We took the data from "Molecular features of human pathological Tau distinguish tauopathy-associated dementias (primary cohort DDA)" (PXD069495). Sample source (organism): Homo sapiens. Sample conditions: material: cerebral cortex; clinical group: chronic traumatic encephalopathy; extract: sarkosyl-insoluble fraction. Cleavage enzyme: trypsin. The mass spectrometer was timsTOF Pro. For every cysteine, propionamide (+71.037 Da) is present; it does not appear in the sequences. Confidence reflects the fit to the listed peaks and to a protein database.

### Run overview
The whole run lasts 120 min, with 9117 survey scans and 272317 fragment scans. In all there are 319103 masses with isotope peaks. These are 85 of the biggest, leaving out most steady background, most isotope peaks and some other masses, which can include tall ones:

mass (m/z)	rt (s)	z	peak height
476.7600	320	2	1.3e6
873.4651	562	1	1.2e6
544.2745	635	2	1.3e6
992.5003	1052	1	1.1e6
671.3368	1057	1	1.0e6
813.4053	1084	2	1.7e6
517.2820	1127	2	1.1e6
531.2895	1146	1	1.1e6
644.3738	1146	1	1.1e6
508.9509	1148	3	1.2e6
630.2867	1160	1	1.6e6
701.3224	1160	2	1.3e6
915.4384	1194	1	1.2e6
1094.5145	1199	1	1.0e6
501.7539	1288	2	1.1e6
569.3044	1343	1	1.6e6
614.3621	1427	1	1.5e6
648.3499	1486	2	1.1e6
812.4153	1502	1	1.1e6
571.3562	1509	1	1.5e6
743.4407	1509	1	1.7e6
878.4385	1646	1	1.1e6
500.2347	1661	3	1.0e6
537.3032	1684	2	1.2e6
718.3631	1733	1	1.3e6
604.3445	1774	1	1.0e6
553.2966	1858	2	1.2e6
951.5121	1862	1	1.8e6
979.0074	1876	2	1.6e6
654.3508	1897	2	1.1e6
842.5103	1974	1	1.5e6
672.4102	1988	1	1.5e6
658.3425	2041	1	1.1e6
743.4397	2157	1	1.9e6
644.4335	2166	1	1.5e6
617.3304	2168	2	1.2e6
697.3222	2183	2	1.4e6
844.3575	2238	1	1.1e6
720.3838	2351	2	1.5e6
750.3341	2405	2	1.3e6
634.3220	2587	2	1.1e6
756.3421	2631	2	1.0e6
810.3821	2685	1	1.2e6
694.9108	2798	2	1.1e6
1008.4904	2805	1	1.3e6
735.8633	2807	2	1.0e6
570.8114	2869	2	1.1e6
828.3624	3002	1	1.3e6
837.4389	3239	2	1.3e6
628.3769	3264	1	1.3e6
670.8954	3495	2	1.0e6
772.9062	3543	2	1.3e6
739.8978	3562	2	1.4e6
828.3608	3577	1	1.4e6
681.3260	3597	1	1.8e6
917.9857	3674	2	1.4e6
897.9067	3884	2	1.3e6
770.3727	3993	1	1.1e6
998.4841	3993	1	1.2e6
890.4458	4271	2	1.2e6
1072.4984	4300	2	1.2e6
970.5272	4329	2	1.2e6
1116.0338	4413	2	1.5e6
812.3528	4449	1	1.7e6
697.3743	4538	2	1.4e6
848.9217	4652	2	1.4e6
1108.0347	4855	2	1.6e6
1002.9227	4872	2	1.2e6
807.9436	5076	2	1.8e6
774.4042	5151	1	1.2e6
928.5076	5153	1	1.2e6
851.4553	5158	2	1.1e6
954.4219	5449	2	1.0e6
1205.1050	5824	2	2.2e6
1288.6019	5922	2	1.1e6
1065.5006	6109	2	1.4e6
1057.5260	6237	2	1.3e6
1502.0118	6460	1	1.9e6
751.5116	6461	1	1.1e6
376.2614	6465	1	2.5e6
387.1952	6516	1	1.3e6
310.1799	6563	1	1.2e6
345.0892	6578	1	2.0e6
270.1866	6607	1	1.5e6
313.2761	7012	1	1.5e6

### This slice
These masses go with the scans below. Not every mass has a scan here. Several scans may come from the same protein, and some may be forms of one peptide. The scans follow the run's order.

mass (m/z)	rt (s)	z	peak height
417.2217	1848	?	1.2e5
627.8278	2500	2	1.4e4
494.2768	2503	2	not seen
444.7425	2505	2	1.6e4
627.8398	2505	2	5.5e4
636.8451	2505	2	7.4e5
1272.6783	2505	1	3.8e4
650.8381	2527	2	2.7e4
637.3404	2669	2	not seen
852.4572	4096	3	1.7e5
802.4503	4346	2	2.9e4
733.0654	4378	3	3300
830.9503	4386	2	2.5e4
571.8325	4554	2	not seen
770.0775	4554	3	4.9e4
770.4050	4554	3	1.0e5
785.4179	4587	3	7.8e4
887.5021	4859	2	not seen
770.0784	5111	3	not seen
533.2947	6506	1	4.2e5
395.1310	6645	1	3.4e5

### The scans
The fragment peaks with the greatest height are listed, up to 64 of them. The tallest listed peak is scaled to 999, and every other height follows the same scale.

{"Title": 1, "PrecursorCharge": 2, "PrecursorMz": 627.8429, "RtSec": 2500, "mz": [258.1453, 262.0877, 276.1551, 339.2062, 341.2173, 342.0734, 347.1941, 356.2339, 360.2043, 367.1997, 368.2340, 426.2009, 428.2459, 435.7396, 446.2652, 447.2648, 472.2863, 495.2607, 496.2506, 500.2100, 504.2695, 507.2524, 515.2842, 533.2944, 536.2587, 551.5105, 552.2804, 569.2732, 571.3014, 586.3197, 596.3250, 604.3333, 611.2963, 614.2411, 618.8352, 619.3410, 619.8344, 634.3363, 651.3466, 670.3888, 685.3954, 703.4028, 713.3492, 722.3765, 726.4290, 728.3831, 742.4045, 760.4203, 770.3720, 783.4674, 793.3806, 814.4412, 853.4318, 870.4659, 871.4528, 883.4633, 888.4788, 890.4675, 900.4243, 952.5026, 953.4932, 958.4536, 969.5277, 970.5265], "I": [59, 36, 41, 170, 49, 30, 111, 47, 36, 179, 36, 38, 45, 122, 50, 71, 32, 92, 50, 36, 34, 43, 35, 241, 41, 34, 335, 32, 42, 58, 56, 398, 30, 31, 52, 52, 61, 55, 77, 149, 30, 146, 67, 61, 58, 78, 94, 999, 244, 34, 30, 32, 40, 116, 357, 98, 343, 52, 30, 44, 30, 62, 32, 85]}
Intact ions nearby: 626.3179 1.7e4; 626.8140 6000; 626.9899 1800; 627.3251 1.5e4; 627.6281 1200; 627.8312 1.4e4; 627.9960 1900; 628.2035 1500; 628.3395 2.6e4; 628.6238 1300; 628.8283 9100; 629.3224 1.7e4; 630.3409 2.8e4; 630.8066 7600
Ion assignments: 276.1551 -> y2; 347.1941 -> y3; 446.2652 -> y4; 533.2944 -> y5; 604.3333 -> y6; 703.4028 -> y7; 760.4203 -> y8; 888.4788 -> y9; 367.1997 -> b4; 495.2607 -> b5; 552.2804 -> b6; 651.3466 -> b7; 722.3765 -> b8; 258.1453 -> y2-H2O; 428.2459 -> y4-H2O; 515.2842 -> y5-H2O; 586.3197 -> y6-H2O; 685.3954 -> y7-H2O; 742.4045 -> y8-H2O; 870.4659 -> y9-H2O; 871.4528 -> y9-NH3; 435.7396 -> y9-H2O(2+); 969.5277 -> y10-H2O; 970.5265 -> y10-NH3; 890.4675 -> b10-H2O; 339.2062 -> a4; 618.8352 -> precursor-H2O(2+); 619.3410 -> precursor-H2O(2+) 13C
Call: [-18.0106]-EGVVQGVASVAEK (likely)
Source protein: Beta-synuclein (SNCB, Q16143), if the peptide is right

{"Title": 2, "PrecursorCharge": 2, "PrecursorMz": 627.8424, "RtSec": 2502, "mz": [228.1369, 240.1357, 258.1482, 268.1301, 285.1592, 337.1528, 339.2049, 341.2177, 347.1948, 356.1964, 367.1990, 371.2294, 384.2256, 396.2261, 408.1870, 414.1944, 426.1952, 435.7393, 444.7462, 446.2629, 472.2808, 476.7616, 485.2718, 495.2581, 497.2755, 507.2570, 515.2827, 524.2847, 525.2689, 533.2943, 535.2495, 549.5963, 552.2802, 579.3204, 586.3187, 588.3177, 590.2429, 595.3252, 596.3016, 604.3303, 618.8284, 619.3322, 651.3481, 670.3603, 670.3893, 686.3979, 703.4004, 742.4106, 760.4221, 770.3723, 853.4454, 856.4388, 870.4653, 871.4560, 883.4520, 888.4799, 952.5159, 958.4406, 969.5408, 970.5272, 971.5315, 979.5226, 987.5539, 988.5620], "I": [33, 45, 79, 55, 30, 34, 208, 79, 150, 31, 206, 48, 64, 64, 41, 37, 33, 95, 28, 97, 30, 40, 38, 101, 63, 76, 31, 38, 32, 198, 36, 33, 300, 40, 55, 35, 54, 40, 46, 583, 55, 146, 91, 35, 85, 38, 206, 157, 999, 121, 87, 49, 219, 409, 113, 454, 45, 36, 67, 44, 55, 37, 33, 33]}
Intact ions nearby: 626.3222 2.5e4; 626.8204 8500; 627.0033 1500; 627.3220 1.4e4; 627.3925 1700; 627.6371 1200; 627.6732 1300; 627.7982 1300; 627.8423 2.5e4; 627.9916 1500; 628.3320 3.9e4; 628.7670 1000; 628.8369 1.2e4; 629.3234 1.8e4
Ion assignments: 347.1948 -> y3; 446.2629 -> y4; 533.2943 -> y5; 604.3303 -> y6; 703.4004 -> y7; 760.4221 -> y8; 888.4799 -> y9; 444.7462 -> y9(2+); 987.5539 -> y10; 268.1301 -> b3; 367.1990 -> b4; 495.2581 -> b5; 552.2802 -> b6; 651.3481 -> b7; 979.5226 -> b11; 258.1482 -> y2-H2O; 515.2827 -> y5-H2O; 586.3187 -> y6-H2O; 742.4106 -> y8-H2O; 870.4653 -> y9-H2O; 871.4560 -> y9-NH3; 435.7393 -> y9-H2O(2+); 969.5408 -> y10-H2O; 970.5272 -> y10-NH3; 485.2718 -> y10-H2O(2+); 535.2495 -> b6-NH3; 240.1357 -> a3; 339.2049 -> a4; 524.2847 -> a6; 619.3322 -> precursor-NH3(2+); 228.1369 -> int. VQ; 285.1592 -> int. VQG; 356.1964 -> int. QGVA; 384.2256 -> int. GVVQ; 988.5620 -> y10 13C
Call: [-18.0106]-EGVVQGVASVAEK (likely)
Source protein: Beta-synuclein (SNCB, Q16143), if the peptide is right

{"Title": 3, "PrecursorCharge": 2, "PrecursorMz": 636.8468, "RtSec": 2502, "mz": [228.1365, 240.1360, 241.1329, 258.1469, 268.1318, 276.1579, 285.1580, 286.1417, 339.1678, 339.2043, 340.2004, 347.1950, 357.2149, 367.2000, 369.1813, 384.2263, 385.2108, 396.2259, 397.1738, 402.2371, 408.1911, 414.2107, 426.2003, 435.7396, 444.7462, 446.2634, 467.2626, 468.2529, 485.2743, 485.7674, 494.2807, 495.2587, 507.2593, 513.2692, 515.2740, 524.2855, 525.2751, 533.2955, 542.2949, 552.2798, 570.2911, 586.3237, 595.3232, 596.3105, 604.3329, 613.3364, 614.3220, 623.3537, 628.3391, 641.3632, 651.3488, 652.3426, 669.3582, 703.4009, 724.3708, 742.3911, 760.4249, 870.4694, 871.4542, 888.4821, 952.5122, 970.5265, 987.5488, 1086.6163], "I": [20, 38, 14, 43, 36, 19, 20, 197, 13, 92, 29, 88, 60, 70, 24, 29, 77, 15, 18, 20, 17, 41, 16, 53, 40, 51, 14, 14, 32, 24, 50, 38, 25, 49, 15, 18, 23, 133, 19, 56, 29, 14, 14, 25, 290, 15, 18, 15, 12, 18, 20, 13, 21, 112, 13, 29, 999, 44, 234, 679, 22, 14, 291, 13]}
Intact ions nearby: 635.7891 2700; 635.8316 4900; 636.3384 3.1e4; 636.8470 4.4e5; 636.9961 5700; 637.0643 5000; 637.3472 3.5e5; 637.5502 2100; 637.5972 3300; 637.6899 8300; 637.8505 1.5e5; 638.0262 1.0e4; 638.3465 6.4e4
Ion assignments: 276.1579 -> y2; 347.1950 -> y3; 446.2634 -> y4; 533.2955 -> y5; 604.3329 -> y6; 703.4009 -> y7; 760.4249 -> y8; 888.4821 -> y9; 444.7462 -> y9(2+); 987.5488 -> y10; 494.2807 -> y10(2+); 1086.6163 -> y11; 286.1417 -> b3; 385.2108 -> b4; 513.2692 -> b5; 570.2911 -> b6; 669.3582 -> b7; 586.3237 -> y6-H2O; 870.4694 -> y9-H2O; 871.4542 -> y9-NH3; 435.7396 -> y9-H2O(2+); 970.5265 -> y10-NH3; 485.2743 -> y10-H2O(2+); 485.7674 -> y10-NH3(2+); 268.1318 -> b3-H2O; 367.2000 -> b4-H2O; 495.2587 -> b5-H2O; 552.2798 -> b6-H2O; 651.3488 -> b7-H2O; 258.1469 -> a3; 357.2149 -> a4; 542.2949 -> a6; 641.3632 -> a7; 628.3391 -> precursor-NH3(2+); 228.1365 -> int. VQ; 285.1580 -> int. VQG; 384.2263 -> int. GVVQ
Call: EGVVQGVASVAEK (near certain)
Source protein: Beta-synuclein (SNCB, Q16143)

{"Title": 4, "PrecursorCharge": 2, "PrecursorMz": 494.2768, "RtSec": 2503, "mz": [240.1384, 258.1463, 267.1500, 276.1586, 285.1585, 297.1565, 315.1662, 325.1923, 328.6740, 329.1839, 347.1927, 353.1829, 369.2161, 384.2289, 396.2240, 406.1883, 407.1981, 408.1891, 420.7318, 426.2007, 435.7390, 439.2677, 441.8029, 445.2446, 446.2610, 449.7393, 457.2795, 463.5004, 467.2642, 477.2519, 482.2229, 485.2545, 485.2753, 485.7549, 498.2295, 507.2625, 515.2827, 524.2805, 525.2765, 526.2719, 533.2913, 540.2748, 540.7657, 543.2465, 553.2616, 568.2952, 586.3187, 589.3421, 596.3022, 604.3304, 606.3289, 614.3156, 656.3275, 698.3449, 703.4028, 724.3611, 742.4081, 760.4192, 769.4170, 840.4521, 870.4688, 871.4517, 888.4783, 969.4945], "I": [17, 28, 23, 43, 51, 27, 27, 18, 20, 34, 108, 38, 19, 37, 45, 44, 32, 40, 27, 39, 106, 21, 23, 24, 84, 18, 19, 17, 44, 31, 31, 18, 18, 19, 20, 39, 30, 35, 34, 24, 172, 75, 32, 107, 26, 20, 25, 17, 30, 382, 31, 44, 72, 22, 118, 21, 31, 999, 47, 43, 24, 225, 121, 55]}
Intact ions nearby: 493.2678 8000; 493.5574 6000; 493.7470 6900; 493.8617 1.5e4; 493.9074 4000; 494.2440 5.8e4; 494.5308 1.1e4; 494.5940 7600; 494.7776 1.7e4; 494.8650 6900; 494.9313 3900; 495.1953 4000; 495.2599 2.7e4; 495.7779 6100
Compared with scan 3, the neutral mass is about 285.14 Da lighter. The peaks in common include scan 3's y2, y3, y4, y5, y6, y7, y8 and y9. Shifted by that mass: that scan's b6 to 285.1585 (b3 here).
Ion assignments: 276.1586 -> y2; 347.1927 -> y3; 446.2610 -> y4; 533.2913 -> y5; 267.1500 -> y5(2+); 604.3304 -> y6; 703.4028 -> y7; 760.4192 -> y8; 888.4783 -> y9; 285.1585 -> b3; 384.2289 -> b4; 258.1463 -> y2-H2O; 329.1839 -> y3-H2O; 515.2827 -> y5-H2O; 586.3187 -> y6-H2O; 742.4081 -> y8-H2O; 870.4688 -> y9-H2O; 871.4517 -> y9-NH3; 435.7390 -> y9-H2O(2+); 524.2805 -> b6-H2O; 485.2753 -> precursor-H2O(2+); 315.1662 -> int. GVAS
Call: VQGVASVAEK (near certain)
Source protein: Beta-synuclein (SNCB, Q16143)

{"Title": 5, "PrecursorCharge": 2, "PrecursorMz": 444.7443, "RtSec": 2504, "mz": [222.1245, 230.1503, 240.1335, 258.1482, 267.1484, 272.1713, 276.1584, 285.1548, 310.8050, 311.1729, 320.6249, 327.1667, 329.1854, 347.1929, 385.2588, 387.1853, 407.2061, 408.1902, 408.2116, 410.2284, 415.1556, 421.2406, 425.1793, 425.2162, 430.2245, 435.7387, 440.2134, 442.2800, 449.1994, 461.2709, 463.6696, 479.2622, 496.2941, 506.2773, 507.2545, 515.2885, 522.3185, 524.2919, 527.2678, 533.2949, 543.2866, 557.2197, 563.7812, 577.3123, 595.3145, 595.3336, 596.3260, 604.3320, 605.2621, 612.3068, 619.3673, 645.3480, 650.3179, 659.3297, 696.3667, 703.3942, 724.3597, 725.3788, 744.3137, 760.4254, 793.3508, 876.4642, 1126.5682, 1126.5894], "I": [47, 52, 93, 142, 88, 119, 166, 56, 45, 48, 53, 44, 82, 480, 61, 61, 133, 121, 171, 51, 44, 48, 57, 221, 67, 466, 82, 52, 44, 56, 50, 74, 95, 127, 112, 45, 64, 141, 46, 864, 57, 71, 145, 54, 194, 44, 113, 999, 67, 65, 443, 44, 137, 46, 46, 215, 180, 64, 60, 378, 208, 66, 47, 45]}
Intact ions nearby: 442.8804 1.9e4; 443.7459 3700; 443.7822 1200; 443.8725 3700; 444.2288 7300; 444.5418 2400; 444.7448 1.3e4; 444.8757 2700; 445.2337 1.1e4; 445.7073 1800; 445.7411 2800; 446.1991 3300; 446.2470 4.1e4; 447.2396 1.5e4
Compared with scan 4, the neutral mass is about 99.06 Da lighter. Recurring here: scan 4's y2, y3, y5, y5(2+), y6, y7 and y8.
Ion assignments: 276.1584 -> y2; 347.1929 -> y3; 533.2949 -> y5; 267.1484 -> y5(2+); 604.3320 -> y6; 703.3942 -> y7; 760.4254 -> y8; 285.1548 -> b3; 258.1482 -> y2-H2O; 329.1854 -> y3-H2O; 515.2885 -> y5-H2O; 425.2162 -> b5-H2O; 524.2919 -> b6-H2O; 595.3145 -> b7-H2O; 724.3597 -> b8-H2O; 435.7387 -> precursor-H2O(2+); 387.1853 -> int. SVAE
Call: QGVASVAEK (near certain)
Source protein: Beta-synuclein (SNCB, Q16143)

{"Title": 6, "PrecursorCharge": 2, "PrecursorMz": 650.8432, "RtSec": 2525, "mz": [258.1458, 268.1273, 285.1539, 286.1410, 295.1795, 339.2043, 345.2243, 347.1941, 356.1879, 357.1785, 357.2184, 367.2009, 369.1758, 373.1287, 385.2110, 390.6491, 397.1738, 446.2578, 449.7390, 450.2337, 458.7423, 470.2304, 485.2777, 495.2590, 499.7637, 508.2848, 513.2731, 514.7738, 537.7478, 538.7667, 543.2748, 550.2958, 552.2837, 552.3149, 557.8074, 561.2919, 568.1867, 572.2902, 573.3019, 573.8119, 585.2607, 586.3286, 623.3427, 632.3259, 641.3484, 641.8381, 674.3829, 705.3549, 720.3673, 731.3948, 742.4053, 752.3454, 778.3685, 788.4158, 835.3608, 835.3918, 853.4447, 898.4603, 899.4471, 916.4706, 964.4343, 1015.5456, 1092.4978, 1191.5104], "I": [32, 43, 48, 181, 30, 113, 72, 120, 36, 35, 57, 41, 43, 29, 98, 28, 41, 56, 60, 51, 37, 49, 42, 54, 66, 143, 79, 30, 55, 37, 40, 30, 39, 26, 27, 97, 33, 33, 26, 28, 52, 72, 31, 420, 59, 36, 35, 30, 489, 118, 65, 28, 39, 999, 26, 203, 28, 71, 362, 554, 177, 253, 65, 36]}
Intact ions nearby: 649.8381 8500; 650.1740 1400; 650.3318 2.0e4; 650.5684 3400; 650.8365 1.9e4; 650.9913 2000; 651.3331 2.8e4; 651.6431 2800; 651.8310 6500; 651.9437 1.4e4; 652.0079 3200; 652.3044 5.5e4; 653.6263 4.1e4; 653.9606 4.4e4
Compared with scan 3, this peptide measures about 27.99 Da heavier. Shared peaks include scan 3's b3, b4, b5, y3 and y4. Moved by the same mass: that scan's y5 to 561.2919, y6 to 632.3259, y7 to 731.3948, y8 to 788.4158, y9 to 916.4706.
Ion assignments: 347.1941 -> y3; 446.2578 -> y4; 561.2919 -> y5; 632.3259 -> y6; 731.3948 -> y7; 788.4158 -> y8; 916.4706 -> y9; 458.7423 -> y9(2+); 1015.5456 -> y10; 557.8074 -> y11(2+); 586.3286 -> y12(2+); 286.1410 -> b3; 385.2110 -> b4; 513.2731 -> b5; 543.2748 -> y5-H2O; 898.4603 -> y9-H2O; 899.4471 -> y9-NH3; 449.7390 -> y9-H2O(2+); 450.2337 -> y9-NH3(2+); 499.7637 -> y10-NH3(2+); 268.1273 -> b3-H2O; 367.2009 -> b4-H2O; 495.2590 -> b5-H2O; 552.2837 -> b6-H2O; 258.1458 -> a3; 641.8381 -> precursor-H2O(2+); 357.1785 -> int. AS[+27.9949]VA
Call: EGVVQGVAS[+27.9949]VAEK (very likely)
Source protein: Beta-synuclein (SNCB, Q16143)

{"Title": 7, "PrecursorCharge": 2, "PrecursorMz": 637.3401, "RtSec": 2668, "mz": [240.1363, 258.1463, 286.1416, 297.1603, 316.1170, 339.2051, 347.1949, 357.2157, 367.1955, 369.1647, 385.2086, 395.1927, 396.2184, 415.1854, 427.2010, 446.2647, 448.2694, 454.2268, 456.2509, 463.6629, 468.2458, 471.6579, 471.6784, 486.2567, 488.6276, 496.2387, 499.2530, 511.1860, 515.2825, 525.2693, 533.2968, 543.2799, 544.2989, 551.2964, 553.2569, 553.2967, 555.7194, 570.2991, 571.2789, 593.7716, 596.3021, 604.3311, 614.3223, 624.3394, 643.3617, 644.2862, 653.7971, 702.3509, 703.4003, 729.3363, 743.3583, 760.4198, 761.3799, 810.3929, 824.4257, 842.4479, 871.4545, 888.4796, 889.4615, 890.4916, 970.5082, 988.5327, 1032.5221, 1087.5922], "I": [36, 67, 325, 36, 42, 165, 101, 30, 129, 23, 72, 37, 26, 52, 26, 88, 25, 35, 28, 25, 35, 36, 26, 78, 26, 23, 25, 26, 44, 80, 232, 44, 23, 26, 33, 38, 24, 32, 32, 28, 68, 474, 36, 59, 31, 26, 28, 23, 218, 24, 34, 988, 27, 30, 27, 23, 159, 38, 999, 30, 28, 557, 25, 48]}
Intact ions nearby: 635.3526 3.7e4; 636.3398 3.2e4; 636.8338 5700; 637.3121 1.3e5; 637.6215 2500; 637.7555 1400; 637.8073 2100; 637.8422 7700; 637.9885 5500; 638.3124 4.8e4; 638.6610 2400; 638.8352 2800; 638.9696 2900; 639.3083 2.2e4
Relative to scan 3, this peptide measures about 0.99 Da heavier. The peaks in common include that scan's b3, b4, y3, y4, y5, y6, y7 and y8. Moved by the same mass: that scan's b6 to 571.2789, y9 to 889.4615, y10 to 988.5327, y11 to 1087.5922.
Ion assignments: 347.1949 -> y3; 446.2647 -> y4; 533.2968 -> y5; 604.3311 -> y6; 703.4003 -> y7; 760.4198 -> y8; 889.4615 -> y9; 988.5327 -> y10; 1087.5922 -> y11; 544.2989 -> y11(2+); 286.1416 -> b3; 385.2086 -> b4; 571.2789 -> b6; 515.2825 -> y5-H2O; 871.4545 -> y9-H2O; 970.5082 -> y10-H2O; 486.2567 -> y10-NH3(2+); 367.1955 -> b4-H2O; 496.2387 -> b5-H2O; 553.2569 -> b6-H2O; 810.3929 -> b9-H2O; 258.1463 -> a3; 357.2157 -> a4; 543.2799 -> a6
Call: EGVVQ[+0.9840]GVASVAEK (near certain)
Source protein: Beta-synuclein (SNCB, Q16143)

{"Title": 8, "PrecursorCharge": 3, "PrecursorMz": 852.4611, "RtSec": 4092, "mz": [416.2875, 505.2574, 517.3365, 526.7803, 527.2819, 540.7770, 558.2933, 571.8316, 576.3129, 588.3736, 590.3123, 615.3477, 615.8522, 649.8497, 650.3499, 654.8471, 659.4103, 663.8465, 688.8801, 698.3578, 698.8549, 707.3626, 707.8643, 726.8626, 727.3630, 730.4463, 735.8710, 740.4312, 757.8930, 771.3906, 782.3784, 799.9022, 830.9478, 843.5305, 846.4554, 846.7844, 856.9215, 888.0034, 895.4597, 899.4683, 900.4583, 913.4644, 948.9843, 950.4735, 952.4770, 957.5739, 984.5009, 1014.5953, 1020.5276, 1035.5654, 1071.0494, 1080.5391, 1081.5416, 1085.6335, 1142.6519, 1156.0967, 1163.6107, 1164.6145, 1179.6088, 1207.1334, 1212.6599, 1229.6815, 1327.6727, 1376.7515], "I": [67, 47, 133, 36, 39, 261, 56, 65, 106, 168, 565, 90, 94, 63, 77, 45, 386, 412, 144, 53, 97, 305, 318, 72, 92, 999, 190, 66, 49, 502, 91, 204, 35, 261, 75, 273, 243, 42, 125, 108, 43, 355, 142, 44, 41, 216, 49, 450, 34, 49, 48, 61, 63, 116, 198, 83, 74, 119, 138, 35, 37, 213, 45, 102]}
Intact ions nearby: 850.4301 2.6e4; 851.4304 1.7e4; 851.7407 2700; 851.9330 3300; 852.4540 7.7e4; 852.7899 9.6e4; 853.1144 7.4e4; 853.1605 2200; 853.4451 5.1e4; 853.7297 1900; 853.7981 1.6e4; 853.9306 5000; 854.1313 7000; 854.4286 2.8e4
Ion assignments: 416.2875 -> y4; 517.3365 -> y5; 588.3736 -> y6; 659.4103 -> y7; 730.4463 -> y8; 843.5305 -> y9; 957.5739 -> y10; 1014.5953 -> y11; 1085.6335 -> y12; 1142.6519 -> y13; 571.8316 -> y13(2+); 1229.6815 -> y14; 615.3477 -> y14(2+); 1376.7515 -> y15; 688.8801 -> y15(2+); 830.9478 -> y19(2+); 1163.6107 -> y25(2+); 558.2933 -> b5; 782.3784 -> b7; 895.4597 -> b8; 952.4770 -> b9; 505.2574 -> b10(2+); 1080.5391 -> b11; 540.7770 -> b11(2+); 1179.6088 -> b12; 590.3123 -> b12(2+); 663.8465 -> b13(2+); 707.3626 -> b14(2+); 735.8710 -> b15(2+); 771.3906 -> b16(2+); 799.9022 -> b17(2+); 856.9215 -> b18(2+); 913.4644 -> b19(2+); 948.9843 -> b20(2+); 984.5009 -> b21(2+); 1212.6599 -> y14-NH3; 698.3578 -> b14-H2O(2+); 698.8549 -> b14-NH3(2+); 726.8626 -> b15-H2O(2+); 727.3630 -> b15-NH3(2+); 846.4554 -> precursor-H2O(3+); 846.7844 -> precursor-NH3(3+); 615.8522 -> y14(2+) 13C; 707.8643 -> b14(2+) 13C; 1081.5416 -> b11 13C
Call: TKEQASHLGGAVFSGAGNIAAATGLVK (near certain)
Source protein: Beta-synuclein (SNCB, Q16143)

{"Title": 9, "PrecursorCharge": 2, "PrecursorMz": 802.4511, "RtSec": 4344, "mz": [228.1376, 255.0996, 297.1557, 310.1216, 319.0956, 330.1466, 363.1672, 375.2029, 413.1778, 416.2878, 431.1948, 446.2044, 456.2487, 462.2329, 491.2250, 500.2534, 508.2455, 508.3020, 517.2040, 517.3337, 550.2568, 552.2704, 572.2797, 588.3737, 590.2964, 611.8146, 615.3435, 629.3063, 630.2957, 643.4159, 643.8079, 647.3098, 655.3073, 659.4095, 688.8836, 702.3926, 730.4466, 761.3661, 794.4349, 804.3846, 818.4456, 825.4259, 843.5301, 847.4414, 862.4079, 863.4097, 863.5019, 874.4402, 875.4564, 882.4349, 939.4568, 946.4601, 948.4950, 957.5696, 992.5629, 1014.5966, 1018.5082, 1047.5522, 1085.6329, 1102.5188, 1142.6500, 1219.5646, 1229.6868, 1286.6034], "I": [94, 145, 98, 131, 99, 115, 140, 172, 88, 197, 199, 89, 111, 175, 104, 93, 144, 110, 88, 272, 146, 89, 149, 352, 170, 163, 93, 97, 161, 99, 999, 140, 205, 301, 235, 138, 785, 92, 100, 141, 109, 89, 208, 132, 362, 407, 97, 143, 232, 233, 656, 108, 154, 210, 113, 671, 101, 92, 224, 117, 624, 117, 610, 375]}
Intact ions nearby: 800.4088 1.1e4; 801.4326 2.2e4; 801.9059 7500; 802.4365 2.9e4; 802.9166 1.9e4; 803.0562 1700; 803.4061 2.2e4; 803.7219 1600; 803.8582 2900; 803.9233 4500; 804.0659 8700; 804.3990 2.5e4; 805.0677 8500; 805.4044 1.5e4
Relative to scan 8, the neutral mass is about 951.47 Da lighter. Shared peaks include that scan's y9, y10, y11, y12, y13, y14, y14(2+) and y15(2+). Shifted by that mass: scan 8's b12 to 228.1376 (b3 here).
Ion assignments: 416.2878 -> y4; 517.3337 -> y5; 588.3737 -> y6; 659.4095 -> y7; 730.4466 -> y8; 843.5301 -> y9; 957.5696 -> y10; 1014.5966 -> y11; 1085.6329 -> y12; 1142.6500 -> y13; 1229.6868 -> y14; 615.3435 -> y14(2+); 688.8836 -> y15(2+); 228.1376 -> b3; 375.2029 -> b4; 462.2329 -> b5; 590.2964 -> b7; 647.3098 -> b8; 761.3661 -> b9; 874.4402 -> b10; 572.2797 -> b7-H2O; 629.3063 -> b8-H2O; 363.1672 -> int. FSGA
Call: GAVFSGAGNIAAATGLVK (near certain)
Source protein: Beta-synuclein (SNCB, Q16143)

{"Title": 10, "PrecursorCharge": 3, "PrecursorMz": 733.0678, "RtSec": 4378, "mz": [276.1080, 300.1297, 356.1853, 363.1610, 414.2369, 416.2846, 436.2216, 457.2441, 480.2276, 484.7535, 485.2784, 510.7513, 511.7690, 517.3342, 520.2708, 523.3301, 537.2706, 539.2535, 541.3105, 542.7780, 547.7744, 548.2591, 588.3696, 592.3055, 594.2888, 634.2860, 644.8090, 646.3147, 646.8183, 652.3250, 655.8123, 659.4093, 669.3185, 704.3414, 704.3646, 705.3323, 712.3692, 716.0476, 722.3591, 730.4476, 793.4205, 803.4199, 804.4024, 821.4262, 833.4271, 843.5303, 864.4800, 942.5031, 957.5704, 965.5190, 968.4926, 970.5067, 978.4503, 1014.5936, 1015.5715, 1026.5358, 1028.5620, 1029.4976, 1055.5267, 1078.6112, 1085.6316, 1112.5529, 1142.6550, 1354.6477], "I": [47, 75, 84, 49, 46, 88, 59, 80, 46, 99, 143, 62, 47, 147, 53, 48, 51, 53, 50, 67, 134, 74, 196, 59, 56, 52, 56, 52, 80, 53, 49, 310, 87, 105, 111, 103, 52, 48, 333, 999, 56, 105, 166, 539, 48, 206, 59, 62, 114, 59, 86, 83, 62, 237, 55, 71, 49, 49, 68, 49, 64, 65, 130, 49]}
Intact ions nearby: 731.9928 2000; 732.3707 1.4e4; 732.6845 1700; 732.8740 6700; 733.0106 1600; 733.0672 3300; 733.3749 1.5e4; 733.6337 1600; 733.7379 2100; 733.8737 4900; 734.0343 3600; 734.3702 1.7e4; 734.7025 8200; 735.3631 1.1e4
Relative to scan 8, this peptide measures about 358.18 Da lighter. The peaks in common include that scan's y6, y7, y8, y9, y10, y11, y12 and y13. Shifted by that mass, divided by the ion's charge: scan 8's b8 to 537.2706 (b5 here), b11 to 722.3591 (b8 here), b12 to 821.4262 (b9 here), b13(2+) to 484.7535 (b10(2+) here).
Ion assignments: 416.2846 -> y4; 517.3342 -> y5; 588.3696 -> y6; 659.4093 -> y7; 730.4476 -> y8; 843.5303 -> y9; 957.5704 -> y10; 1014.5936 -> y11; 1085.6316 -> y12; 1142.6550 -> y13; 537.2706 -> b5; 722.3591 -> b8; 821.4262 -> b9; 968.4926 -> b10; 484.7535 -> b10(2+); 1055.5267 -> b11; 1112.5529 -> b12; 1354.6477 -> b15; 1026.5358 -> y23-NH3(2+); 634.2860 -> b7-NH3; 704.3414 -> b8-H2O; 705.3323 -> b8-NH3; 803.4199 -> b9-H2O; 804.4024 -> b9-NH3; 547.7744 -> b12-H2O(2+); 548.2591 -> b12-NH3(2+); 669.3185 -> b15-NH3(2+); 300.1297 -> int. GAGN
Call: QASHLGGAVFSGAGNIAAATGLVK (near certain)
Source protein: Beta-synuclein (SNCB, Q16143)

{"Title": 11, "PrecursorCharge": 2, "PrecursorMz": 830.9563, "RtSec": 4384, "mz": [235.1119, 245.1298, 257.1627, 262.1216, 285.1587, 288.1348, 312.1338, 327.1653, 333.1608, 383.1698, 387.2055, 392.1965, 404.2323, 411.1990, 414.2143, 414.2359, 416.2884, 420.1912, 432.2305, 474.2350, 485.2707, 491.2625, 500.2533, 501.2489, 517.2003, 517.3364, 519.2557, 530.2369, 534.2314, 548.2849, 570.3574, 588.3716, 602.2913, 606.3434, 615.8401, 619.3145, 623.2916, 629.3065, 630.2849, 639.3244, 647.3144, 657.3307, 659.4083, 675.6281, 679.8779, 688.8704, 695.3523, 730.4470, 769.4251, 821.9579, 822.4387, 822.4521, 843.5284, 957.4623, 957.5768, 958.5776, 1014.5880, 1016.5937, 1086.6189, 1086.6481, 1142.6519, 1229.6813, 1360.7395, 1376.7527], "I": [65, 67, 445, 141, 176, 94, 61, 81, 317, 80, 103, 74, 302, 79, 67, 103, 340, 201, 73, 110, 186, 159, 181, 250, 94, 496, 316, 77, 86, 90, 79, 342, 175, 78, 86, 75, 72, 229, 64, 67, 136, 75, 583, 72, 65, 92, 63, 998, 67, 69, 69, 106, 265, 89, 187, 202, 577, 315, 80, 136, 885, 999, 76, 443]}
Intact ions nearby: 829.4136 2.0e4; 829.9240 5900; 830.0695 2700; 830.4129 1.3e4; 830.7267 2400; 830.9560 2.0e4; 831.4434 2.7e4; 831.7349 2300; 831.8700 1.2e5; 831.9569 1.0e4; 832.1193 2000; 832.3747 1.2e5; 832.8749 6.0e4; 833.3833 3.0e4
Relative to scan 9, this peptide measures about 57.01 Da heavier. The peaks in common include that scan's y7, y8, y9, y10, y11, y13, y14 and y15(2+). Moved by the same mass: scan 9's b5 to 519.2557 (b6 here), b7 to 647.3144 (b8 here).
Ion assignments: 416.2884 -> y4; 517.3364 -> y5; 588.3716 -> y6; 659.4083 -> y7; 730.4470 -> y8; 843.5284 -> y9; 957.5768 -> y10; 1014.5880 -> y11; 1142.6519 -> y13; 1229.6813 -> y14; 1376.7527 -> y15; 688.8704 -> y15(2+); 285.1587 -> b4; 432.2305 -> b5; 519.2557 -> b6; 647.3144 -> b8; 570.3574 -> y6-H2O; 606.3434 -> y14-H2O(2+); 679.8779 -> y15-H2O(2+); 414.2143 -> b5-H2O; 501.2489 -> b6-H2O; 629.3065 -> b8-H2O; 257.1627 -> a4; 404.2323 -> a5; 491.2625 -> a6; 821.9579 -> precursor-H2O(2+); 822.4387 -> precursor-NH3(2+); 822.4521 -> precursor-H2O(2+) 13C; 958.5776 -> y10 13C
Call: GGAVFSGAGNIAAATGLVK (near certain)
Source protein: Beta-synuclein (SNCB, Q16143)

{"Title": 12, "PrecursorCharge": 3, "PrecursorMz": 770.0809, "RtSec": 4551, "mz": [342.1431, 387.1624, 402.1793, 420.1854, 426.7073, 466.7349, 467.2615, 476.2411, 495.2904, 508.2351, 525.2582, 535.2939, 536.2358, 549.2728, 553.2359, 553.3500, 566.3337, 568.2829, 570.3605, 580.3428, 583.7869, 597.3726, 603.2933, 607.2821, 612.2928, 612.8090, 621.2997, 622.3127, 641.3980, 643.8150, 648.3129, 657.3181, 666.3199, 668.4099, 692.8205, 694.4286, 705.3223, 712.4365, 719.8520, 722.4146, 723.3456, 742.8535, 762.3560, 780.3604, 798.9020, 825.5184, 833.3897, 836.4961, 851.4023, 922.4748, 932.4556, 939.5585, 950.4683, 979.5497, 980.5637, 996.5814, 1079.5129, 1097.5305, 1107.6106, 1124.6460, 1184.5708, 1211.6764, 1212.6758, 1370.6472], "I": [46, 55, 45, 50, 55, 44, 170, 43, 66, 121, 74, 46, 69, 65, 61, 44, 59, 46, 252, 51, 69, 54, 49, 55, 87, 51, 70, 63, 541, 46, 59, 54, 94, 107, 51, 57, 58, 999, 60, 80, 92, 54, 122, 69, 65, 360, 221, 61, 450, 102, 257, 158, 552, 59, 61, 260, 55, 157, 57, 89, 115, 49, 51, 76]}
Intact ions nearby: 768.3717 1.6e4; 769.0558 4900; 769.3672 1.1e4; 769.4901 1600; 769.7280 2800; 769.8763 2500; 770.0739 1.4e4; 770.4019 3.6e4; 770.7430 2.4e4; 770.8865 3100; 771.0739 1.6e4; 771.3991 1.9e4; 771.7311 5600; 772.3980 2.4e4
Ion assignments: 570.3605 -> y6; 641.3980 -> y7; 712.4365 -> y8; 825.5184 -> y9; 939.5585 -> y10; 996.5814 -> y11; 1124.6460 -> y13; 1211.6764 -> y14; 553.2359 -> b5; 666.3199 -> b6; 723.3456 -> b7; 780.3604 -> b8; 851.4023 -> b9; 950.4683 -> b10; 1097.5305 -> b11; 549.2728 -> b11(2+); 1184.5708 -> b12; 621.2997 -> b13(2+); 798.9020 -> b17(2+); 694.4286 -> y8-H2O; 979.5497 -> y11-NH3; 1107.6106 -> y13-NH3; 648.3129 -> b6-H2O; 705.3223 -> b7-H2O; 762.3560 -> b8-H2O; 833.3897 -> b9-H2O; 932.4556 -> b10-H2O; 466.7349 -> b10-H2O(2+); 583.7869 -> b12-H2O(2+); 612.2928 -> b13-H2O(2+); 922.4748 -> a10; 1212.6758 -> y14 13C
Call: EQASHLGGAVFSGAGNIAAAT[-18.0106]GLVK (likely)
Source protein: Beta-synuclein (SNCB, Q16143), if the peptide is right

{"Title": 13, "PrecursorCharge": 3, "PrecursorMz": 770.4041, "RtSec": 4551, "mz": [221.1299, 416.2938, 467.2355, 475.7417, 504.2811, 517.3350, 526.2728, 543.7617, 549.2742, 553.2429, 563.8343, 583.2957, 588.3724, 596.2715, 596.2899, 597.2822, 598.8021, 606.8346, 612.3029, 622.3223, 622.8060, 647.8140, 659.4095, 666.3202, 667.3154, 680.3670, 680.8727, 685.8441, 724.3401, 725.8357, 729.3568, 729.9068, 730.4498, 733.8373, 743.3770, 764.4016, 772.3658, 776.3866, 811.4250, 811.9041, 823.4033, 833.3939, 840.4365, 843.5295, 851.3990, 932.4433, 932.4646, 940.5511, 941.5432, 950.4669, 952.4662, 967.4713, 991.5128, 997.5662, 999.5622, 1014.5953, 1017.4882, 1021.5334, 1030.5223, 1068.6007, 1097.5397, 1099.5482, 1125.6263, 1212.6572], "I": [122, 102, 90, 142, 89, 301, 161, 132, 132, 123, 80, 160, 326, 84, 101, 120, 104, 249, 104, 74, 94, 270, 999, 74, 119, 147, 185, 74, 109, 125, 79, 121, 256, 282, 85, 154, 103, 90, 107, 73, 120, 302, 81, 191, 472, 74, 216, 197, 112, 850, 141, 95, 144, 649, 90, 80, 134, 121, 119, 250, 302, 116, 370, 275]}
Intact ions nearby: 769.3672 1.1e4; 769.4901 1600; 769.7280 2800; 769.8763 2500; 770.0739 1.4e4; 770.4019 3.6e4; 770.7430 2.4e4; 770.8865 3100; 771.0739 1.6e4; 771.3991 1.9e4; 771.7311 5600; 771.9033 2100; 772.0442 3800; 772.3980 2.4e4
Compared with scan 10, this peptide measures about 112.01 Da heavier. The peaks in common include scan 10's y4, y5, y6, y7, y8 and y9.
Ion assignments: 416.2938 -> y4; 517.3350 -> y5; 588.3724 -> y6; 659.4095 -> y7; 730.4498 -> y8; 843.5295 -> y9; 940.5511 -> y10; 997.5662 -> y11; 1068.6007 -> y12; 1125.6263 -> y13; 1212.6572 -> y14; 606.8346 -> y14(2+); 680.3670 -> y15(2+); 729.9068 -> y16(2+); 553.2429 -> b5; 666.3202 -> b6; 851.3990 -> b9; 950.4669 -> b10; 475.7417 -> b10(2+); 1097.5397 -> b11; 549.2742 -> b11(2+); 733.8373 -> b16(2+); 833.3939 -> b9-H2O; 932.4646 -> b10-H2O; 612.3029 -> b13-H2O(2+); 647.8140 -> b14-H2O(2+); 823.4033 -> a9; 764.4016 -> precursor-H2O(3+); 680.8727 -> y15(2+) 13C
Call: EQASHLGGAVFSGAGN[-17.0265]IAAATGLVK (likely)
Source protein: Beta-synuclein (SNCB, Q16143), if the peptide is right

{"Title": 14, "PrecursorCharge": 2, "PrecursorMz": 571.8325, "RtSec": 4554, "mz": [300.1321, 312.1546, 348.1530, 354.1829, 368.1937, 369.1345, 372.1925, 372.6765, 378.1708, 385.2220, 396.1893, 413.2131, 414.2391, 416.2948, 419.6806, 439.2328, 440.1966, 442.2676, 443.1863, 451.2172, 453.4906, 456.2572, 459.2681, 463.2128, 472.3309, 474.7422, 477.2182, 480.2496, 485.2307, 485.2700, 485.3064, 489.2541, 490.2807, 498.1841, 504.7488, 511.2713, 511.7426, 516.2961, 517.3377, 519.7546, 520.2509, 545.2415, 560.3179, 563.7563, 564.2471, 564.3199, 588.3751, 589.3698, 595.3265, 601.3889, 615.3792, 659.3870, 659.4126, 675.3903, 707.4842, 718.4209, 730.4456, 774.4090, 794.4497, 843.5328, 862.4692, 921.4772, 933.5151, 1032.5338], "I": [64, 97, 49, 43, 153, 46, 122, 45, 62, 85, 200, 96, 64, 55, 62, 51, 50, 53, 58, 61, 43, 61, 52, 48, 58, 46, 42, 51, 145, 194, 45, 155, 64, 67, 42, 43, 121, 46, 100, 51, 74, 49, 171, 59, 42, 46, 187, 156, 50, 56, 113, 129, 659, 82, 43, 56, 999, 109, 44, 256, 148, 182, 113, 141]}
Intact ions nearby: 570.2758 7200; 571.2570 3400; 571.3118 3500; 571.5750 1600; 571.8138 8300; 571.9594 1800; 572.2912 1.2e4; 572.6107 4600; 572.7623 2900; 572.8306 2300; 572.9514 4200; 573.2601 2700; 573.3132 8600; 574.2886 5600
Compared with scan 9, this peptide measures about 461.24 Da lighter. Recurring here: scan 9's y5, y6, y7, y8 and y9. Moved by the same mass: scan 9's b9 to 300.1321 (b4 here), b10 to 413.2131 (b5 here).
Ion assignments: 517.3377 -> y5; 588.3751 -> y6; 659.4126 -> y7; 730.4456 -> y8; 843.5328 -> y9; 300.1321 -> b4; 413.2131 -> b5; 396.1893 -> b5-NH3; 385.2220 -> a5
Call: GAGNIAAATGLVK (near certain)
Source protein: Beta-synuclein (SNCB, Q16143)

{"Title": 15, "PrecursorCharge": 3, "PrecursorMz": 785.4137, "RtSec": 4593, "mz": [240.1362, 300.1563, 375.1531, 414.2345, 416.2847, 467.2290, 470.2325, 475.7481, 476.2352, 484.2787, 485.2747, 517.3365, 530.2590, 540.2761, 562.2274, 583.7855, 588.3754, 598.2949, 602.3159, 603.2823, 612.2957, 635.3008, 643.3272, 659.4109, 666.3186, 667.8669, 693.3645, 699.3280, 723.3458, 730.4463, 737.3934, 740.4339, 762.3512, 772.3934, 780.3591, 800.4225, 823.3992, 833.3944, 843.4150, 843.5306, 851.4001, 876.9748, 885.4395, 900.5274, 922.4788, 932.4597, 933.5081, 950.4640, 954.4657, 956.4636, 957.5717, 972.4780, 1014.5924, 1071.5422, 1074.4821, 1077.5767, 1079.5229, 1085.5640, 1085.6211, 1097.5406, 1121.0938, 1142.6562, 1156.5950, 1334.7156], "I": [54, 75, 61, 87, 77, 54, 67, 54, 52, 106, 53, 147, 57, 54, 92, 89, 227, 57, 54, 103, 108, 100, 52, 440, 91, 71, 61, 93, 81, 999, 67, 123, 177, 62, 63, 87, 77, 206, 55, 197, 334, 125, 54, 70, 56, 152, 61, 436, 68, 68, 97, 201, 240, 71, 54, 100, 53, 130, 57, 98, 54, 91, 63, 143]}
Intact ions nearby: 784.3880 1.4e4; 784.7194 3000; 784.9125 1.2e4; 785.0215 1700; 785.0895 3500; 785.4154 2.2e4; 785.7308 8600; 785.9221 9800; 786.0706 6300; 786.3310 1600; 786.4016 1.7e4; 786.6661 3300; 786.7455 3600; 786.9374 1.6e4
Relative to scan 10, the neutral mass is about 157.04 Da heavier. Shared peaks include scan 10's y6, y7, y8, y9, y10, y11, y12 and y13.
Ion assignments: 416.2847 -> y4; 517.3365 -> y5; 588.3754 -> y6; 659.4109 -> y7; 730.4463 -> y8; 843.5306 -> y9; 957.5717 -> y10; 1014.5924 -> y11; 1085.6211 -> y12; 1142.6562 -> y13; 666.3186 -> b6; 723.3458 -> b7; 780.3591 -> b8; 851.4001 -> b9; 950.4640 -> b10; 1097.5406 -> b11; 635.3008 -> b13(2+); 699.3280 -> b15(2+); 762.3512 -> b8-H2O; 833.3944 -> b9-H2O; 932.4597 -> b10-H2O; 467.2290 -> b10-NH3(2+); 1079.5229 -> b11-H2O; 540.2761 -> b11-H2O(2+); 922.4788 -> a10
Call: EQASHLGGAVFS[+27.9949]GAGNIAAATGLVK (very likely)
Source protein: Beta-synuclein (SNCB, Q16143)

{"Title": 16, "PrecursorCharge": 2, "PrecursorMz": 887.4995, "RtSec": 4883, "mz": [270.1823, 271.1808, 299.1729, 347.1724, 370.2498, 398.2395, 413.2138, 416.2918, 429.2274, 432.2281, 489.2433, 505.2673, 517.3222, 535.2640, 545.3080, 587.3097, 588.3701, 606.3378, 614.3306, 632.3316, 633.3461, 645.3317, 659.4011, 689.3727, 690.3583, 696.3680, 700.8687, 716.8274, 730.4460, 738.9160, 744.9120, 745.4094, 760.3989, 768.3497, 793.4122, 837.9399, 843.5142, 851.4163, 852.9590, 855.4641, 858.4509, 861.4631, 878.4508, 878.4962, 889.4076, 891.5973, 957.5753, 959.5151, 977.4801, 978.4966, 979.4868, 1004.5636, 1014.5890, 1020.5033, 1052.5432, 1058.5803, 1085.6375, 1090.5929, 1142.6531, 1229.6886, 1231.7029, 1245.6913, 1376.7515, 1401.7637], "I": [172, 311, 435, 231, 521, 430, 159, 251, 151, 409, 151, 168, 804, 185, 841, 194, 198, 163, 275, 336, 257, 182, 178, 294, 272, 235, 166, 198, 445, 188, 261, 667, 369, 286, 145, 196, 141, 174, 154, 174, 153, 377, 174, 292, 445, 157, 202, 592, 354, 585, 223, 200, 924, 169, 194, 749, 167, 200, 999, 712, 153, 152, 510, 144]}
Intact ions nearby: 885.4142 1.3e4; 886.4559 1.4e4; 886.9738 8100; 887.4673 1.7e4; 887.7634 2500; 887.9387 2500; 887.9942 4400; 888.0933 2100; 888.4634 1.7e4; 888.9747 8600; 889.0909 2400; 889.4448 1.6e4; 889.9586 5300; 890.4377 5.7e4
Against scan 11, this peptide measures about 113.09 Da heavier. Shared peaks include scan 11's y7, y8, y9, y10, y11, y13, y14 and y15. Shifted by that mass: scan 11's b4 to 398.2395 (b5 here), b5 to 545.3080 (b6 here), b6 to 632.3316 (b7 here), b8 to 760.3989 (b9 here).
Ion assignments: 416.2918 -> y4; 588.3701 -> y6; 659.4011 -> y7; 730.4460 -> y8; 843.5142 -> y9; 957.5753 -> y10; 1014.5890 -> y11; 1085.6375 -> y12; 1142.6531 -> y13; 1229.6886 -> y14; 1376.7515 -> y15; 299.1729 -> b4; 398.2395 -> b5; 545.3080 -> b6; 632.3316 -> b7; 689.3727 -> b8; 760.3989 -> b9; 606.3378 -> y14-H2O(2+); 614.3306 -> b7-H2O; 878.4962 -> precursor-H2O(2+); 270.1823 -> int. GLV
Call: LGGAVFSGAGNIAAATGLVK (near certain)
Source protein: Beta-synuclein (SNCB, Q16143)

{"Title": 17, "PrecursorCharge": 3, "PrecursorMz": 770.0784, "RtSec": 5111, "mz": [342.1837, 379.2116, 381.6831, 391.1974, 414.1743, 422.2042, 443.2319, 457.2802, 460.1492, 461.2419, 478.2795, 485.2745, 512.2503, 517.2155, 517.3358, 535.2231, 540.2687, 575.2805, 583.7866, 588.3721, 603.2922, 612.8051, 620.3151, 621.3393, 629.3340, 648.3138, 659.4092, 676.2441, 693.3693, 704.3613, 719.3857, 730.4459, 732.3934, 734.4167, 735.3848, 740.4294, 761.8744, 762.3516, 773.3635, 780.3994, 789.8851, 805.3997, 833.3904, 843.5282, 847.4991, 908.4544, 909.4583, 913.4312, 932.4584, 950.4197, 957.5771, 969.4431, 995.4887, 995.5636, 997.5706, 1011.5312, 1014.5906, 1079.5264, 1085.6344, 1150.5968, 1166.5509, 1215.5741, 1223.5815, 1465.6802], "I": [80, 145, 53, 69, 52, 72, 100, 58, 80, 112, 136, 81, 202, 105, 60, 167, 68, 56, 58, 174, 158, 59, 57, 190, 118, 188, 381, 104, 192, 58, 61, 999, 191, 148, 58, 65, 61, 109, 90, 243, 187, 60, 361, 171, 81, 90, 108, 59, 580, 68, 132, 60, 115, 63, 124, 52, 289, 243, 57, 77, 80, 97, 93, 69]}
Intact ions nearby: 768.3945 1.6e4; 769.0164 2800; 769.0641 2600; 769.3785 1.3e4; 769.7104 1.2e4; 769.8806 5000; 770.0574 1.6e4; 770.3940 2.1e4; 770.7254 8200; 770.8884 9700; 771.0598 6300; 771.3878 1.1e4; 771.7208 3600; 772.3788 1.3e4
Compared with scan 15, this peptide measures about 46.01 Da lighter. The peaks in common include that scan's y5, y6, y7, y8, y9, y10, y11 and y12.
Ion assignments: 517.3358 -> y5; 588.3721 -> y6; 659.4092 -> y7; 730.4459 -> y8; 843.5282 -> y9; 957.5771 -> y10; 1014.5906 -> y11; 1085.6344 -> y12; 535.2231 -> b5; 648.3138 -> b6; 762.3516 -> b8; 381.6831 -> b8(2+); 833.3904 -> b9; 932.4584 -> b10; 1079.5264 -> b11; 540.2687 -> b11(2+); 1166.5509 -> b12; 583.7866 -> b12(2+); 1223.5815 -> b13; 1465.6802 -> b16; 789.8851 -> b17(2+); 997.5706 -> y11-NH3; 517.2155 -> b5-H2O; 603.2922 -> b13-H2O(2+); 620.3151 -> a6; 805.3997 -> a9; 391.1974 -> int. VFSG
Call: [-18.0106]-EQASHLGGAVFSGAGNIAAATGLVK (toss-up)
Source protein: Beta-synuclein (SNCB, Q16143), if the peptide is right

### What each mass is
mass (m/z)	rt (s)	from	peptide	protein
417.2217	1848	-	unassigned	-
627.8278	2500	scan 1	[-18.0106]-EGVVQGVASVAEK (uncertain)	SNCB, if the peptide is right
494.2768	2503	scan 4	VQGVASVAEK	SNCB
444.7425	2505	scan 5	QGVASVAEK	SNCB
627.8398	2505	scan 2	[-18.0106]-EGVVQGVASVAEK (uncertain)	SNCB, if the peptide is right
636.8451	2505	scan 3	EGVVQGVASVAEK	SNCB
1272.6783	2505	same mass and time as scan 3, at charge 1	EGVVQGVASVAEK	SNCB
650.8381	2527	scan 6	EGVVQGVAS[+27.9949]VAEK	SNCB
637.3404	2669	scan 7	EGVVQ[+0.9840]GVASVAEK	SNCB
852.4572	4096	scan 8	TKEQASHLGGAVFSGAGNIAAATGLVK	SNCB
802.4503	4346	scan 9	GAVFSGAGNIAAATGLVK	SNCB
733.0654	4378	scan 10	QASHLGGAVFSGAGNIAAATGLVK	SNCB
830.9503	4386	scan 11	GGAVFSGAGNIAAATGLVK	SNCB
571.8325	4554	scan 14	GAGNIAAATGLVK	SNCB
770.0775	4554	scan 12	EQASHLGGAVFSGAGNIAAAT[-18.0106]GLVK (uncertain)	SNCB, if the peptide is right
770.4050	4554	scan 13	EQASHLGGAVFSGAGN[-17.0265]IAAATGLVK (uncertain)	SNCB, if the peptide is right
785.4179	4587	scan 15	EQASHLGGAVFS[+27.9949]GAGNIAAATGLVK	SNCB
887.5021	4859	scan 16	LGGAVFSGAGNIAAATGLVK	SNCB
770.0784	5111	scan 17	[-18.0106]-EQASHLGGAVFSGAGNIAAATGLVK (uncertain)	SNCB, if the peptide is right
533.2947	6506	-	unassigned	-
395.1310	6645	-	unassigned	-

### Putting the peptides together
- Scans 3, 4, 5, 6, 7, 8, 9, 10, 11, 14, 15 and 16: 10 peptides of Beta-synuclein (SNCB, Q16143). These scans cover residues 46-85 of its 134 residues. Scans 1, 2, 12, 13 and 17 may belong here too.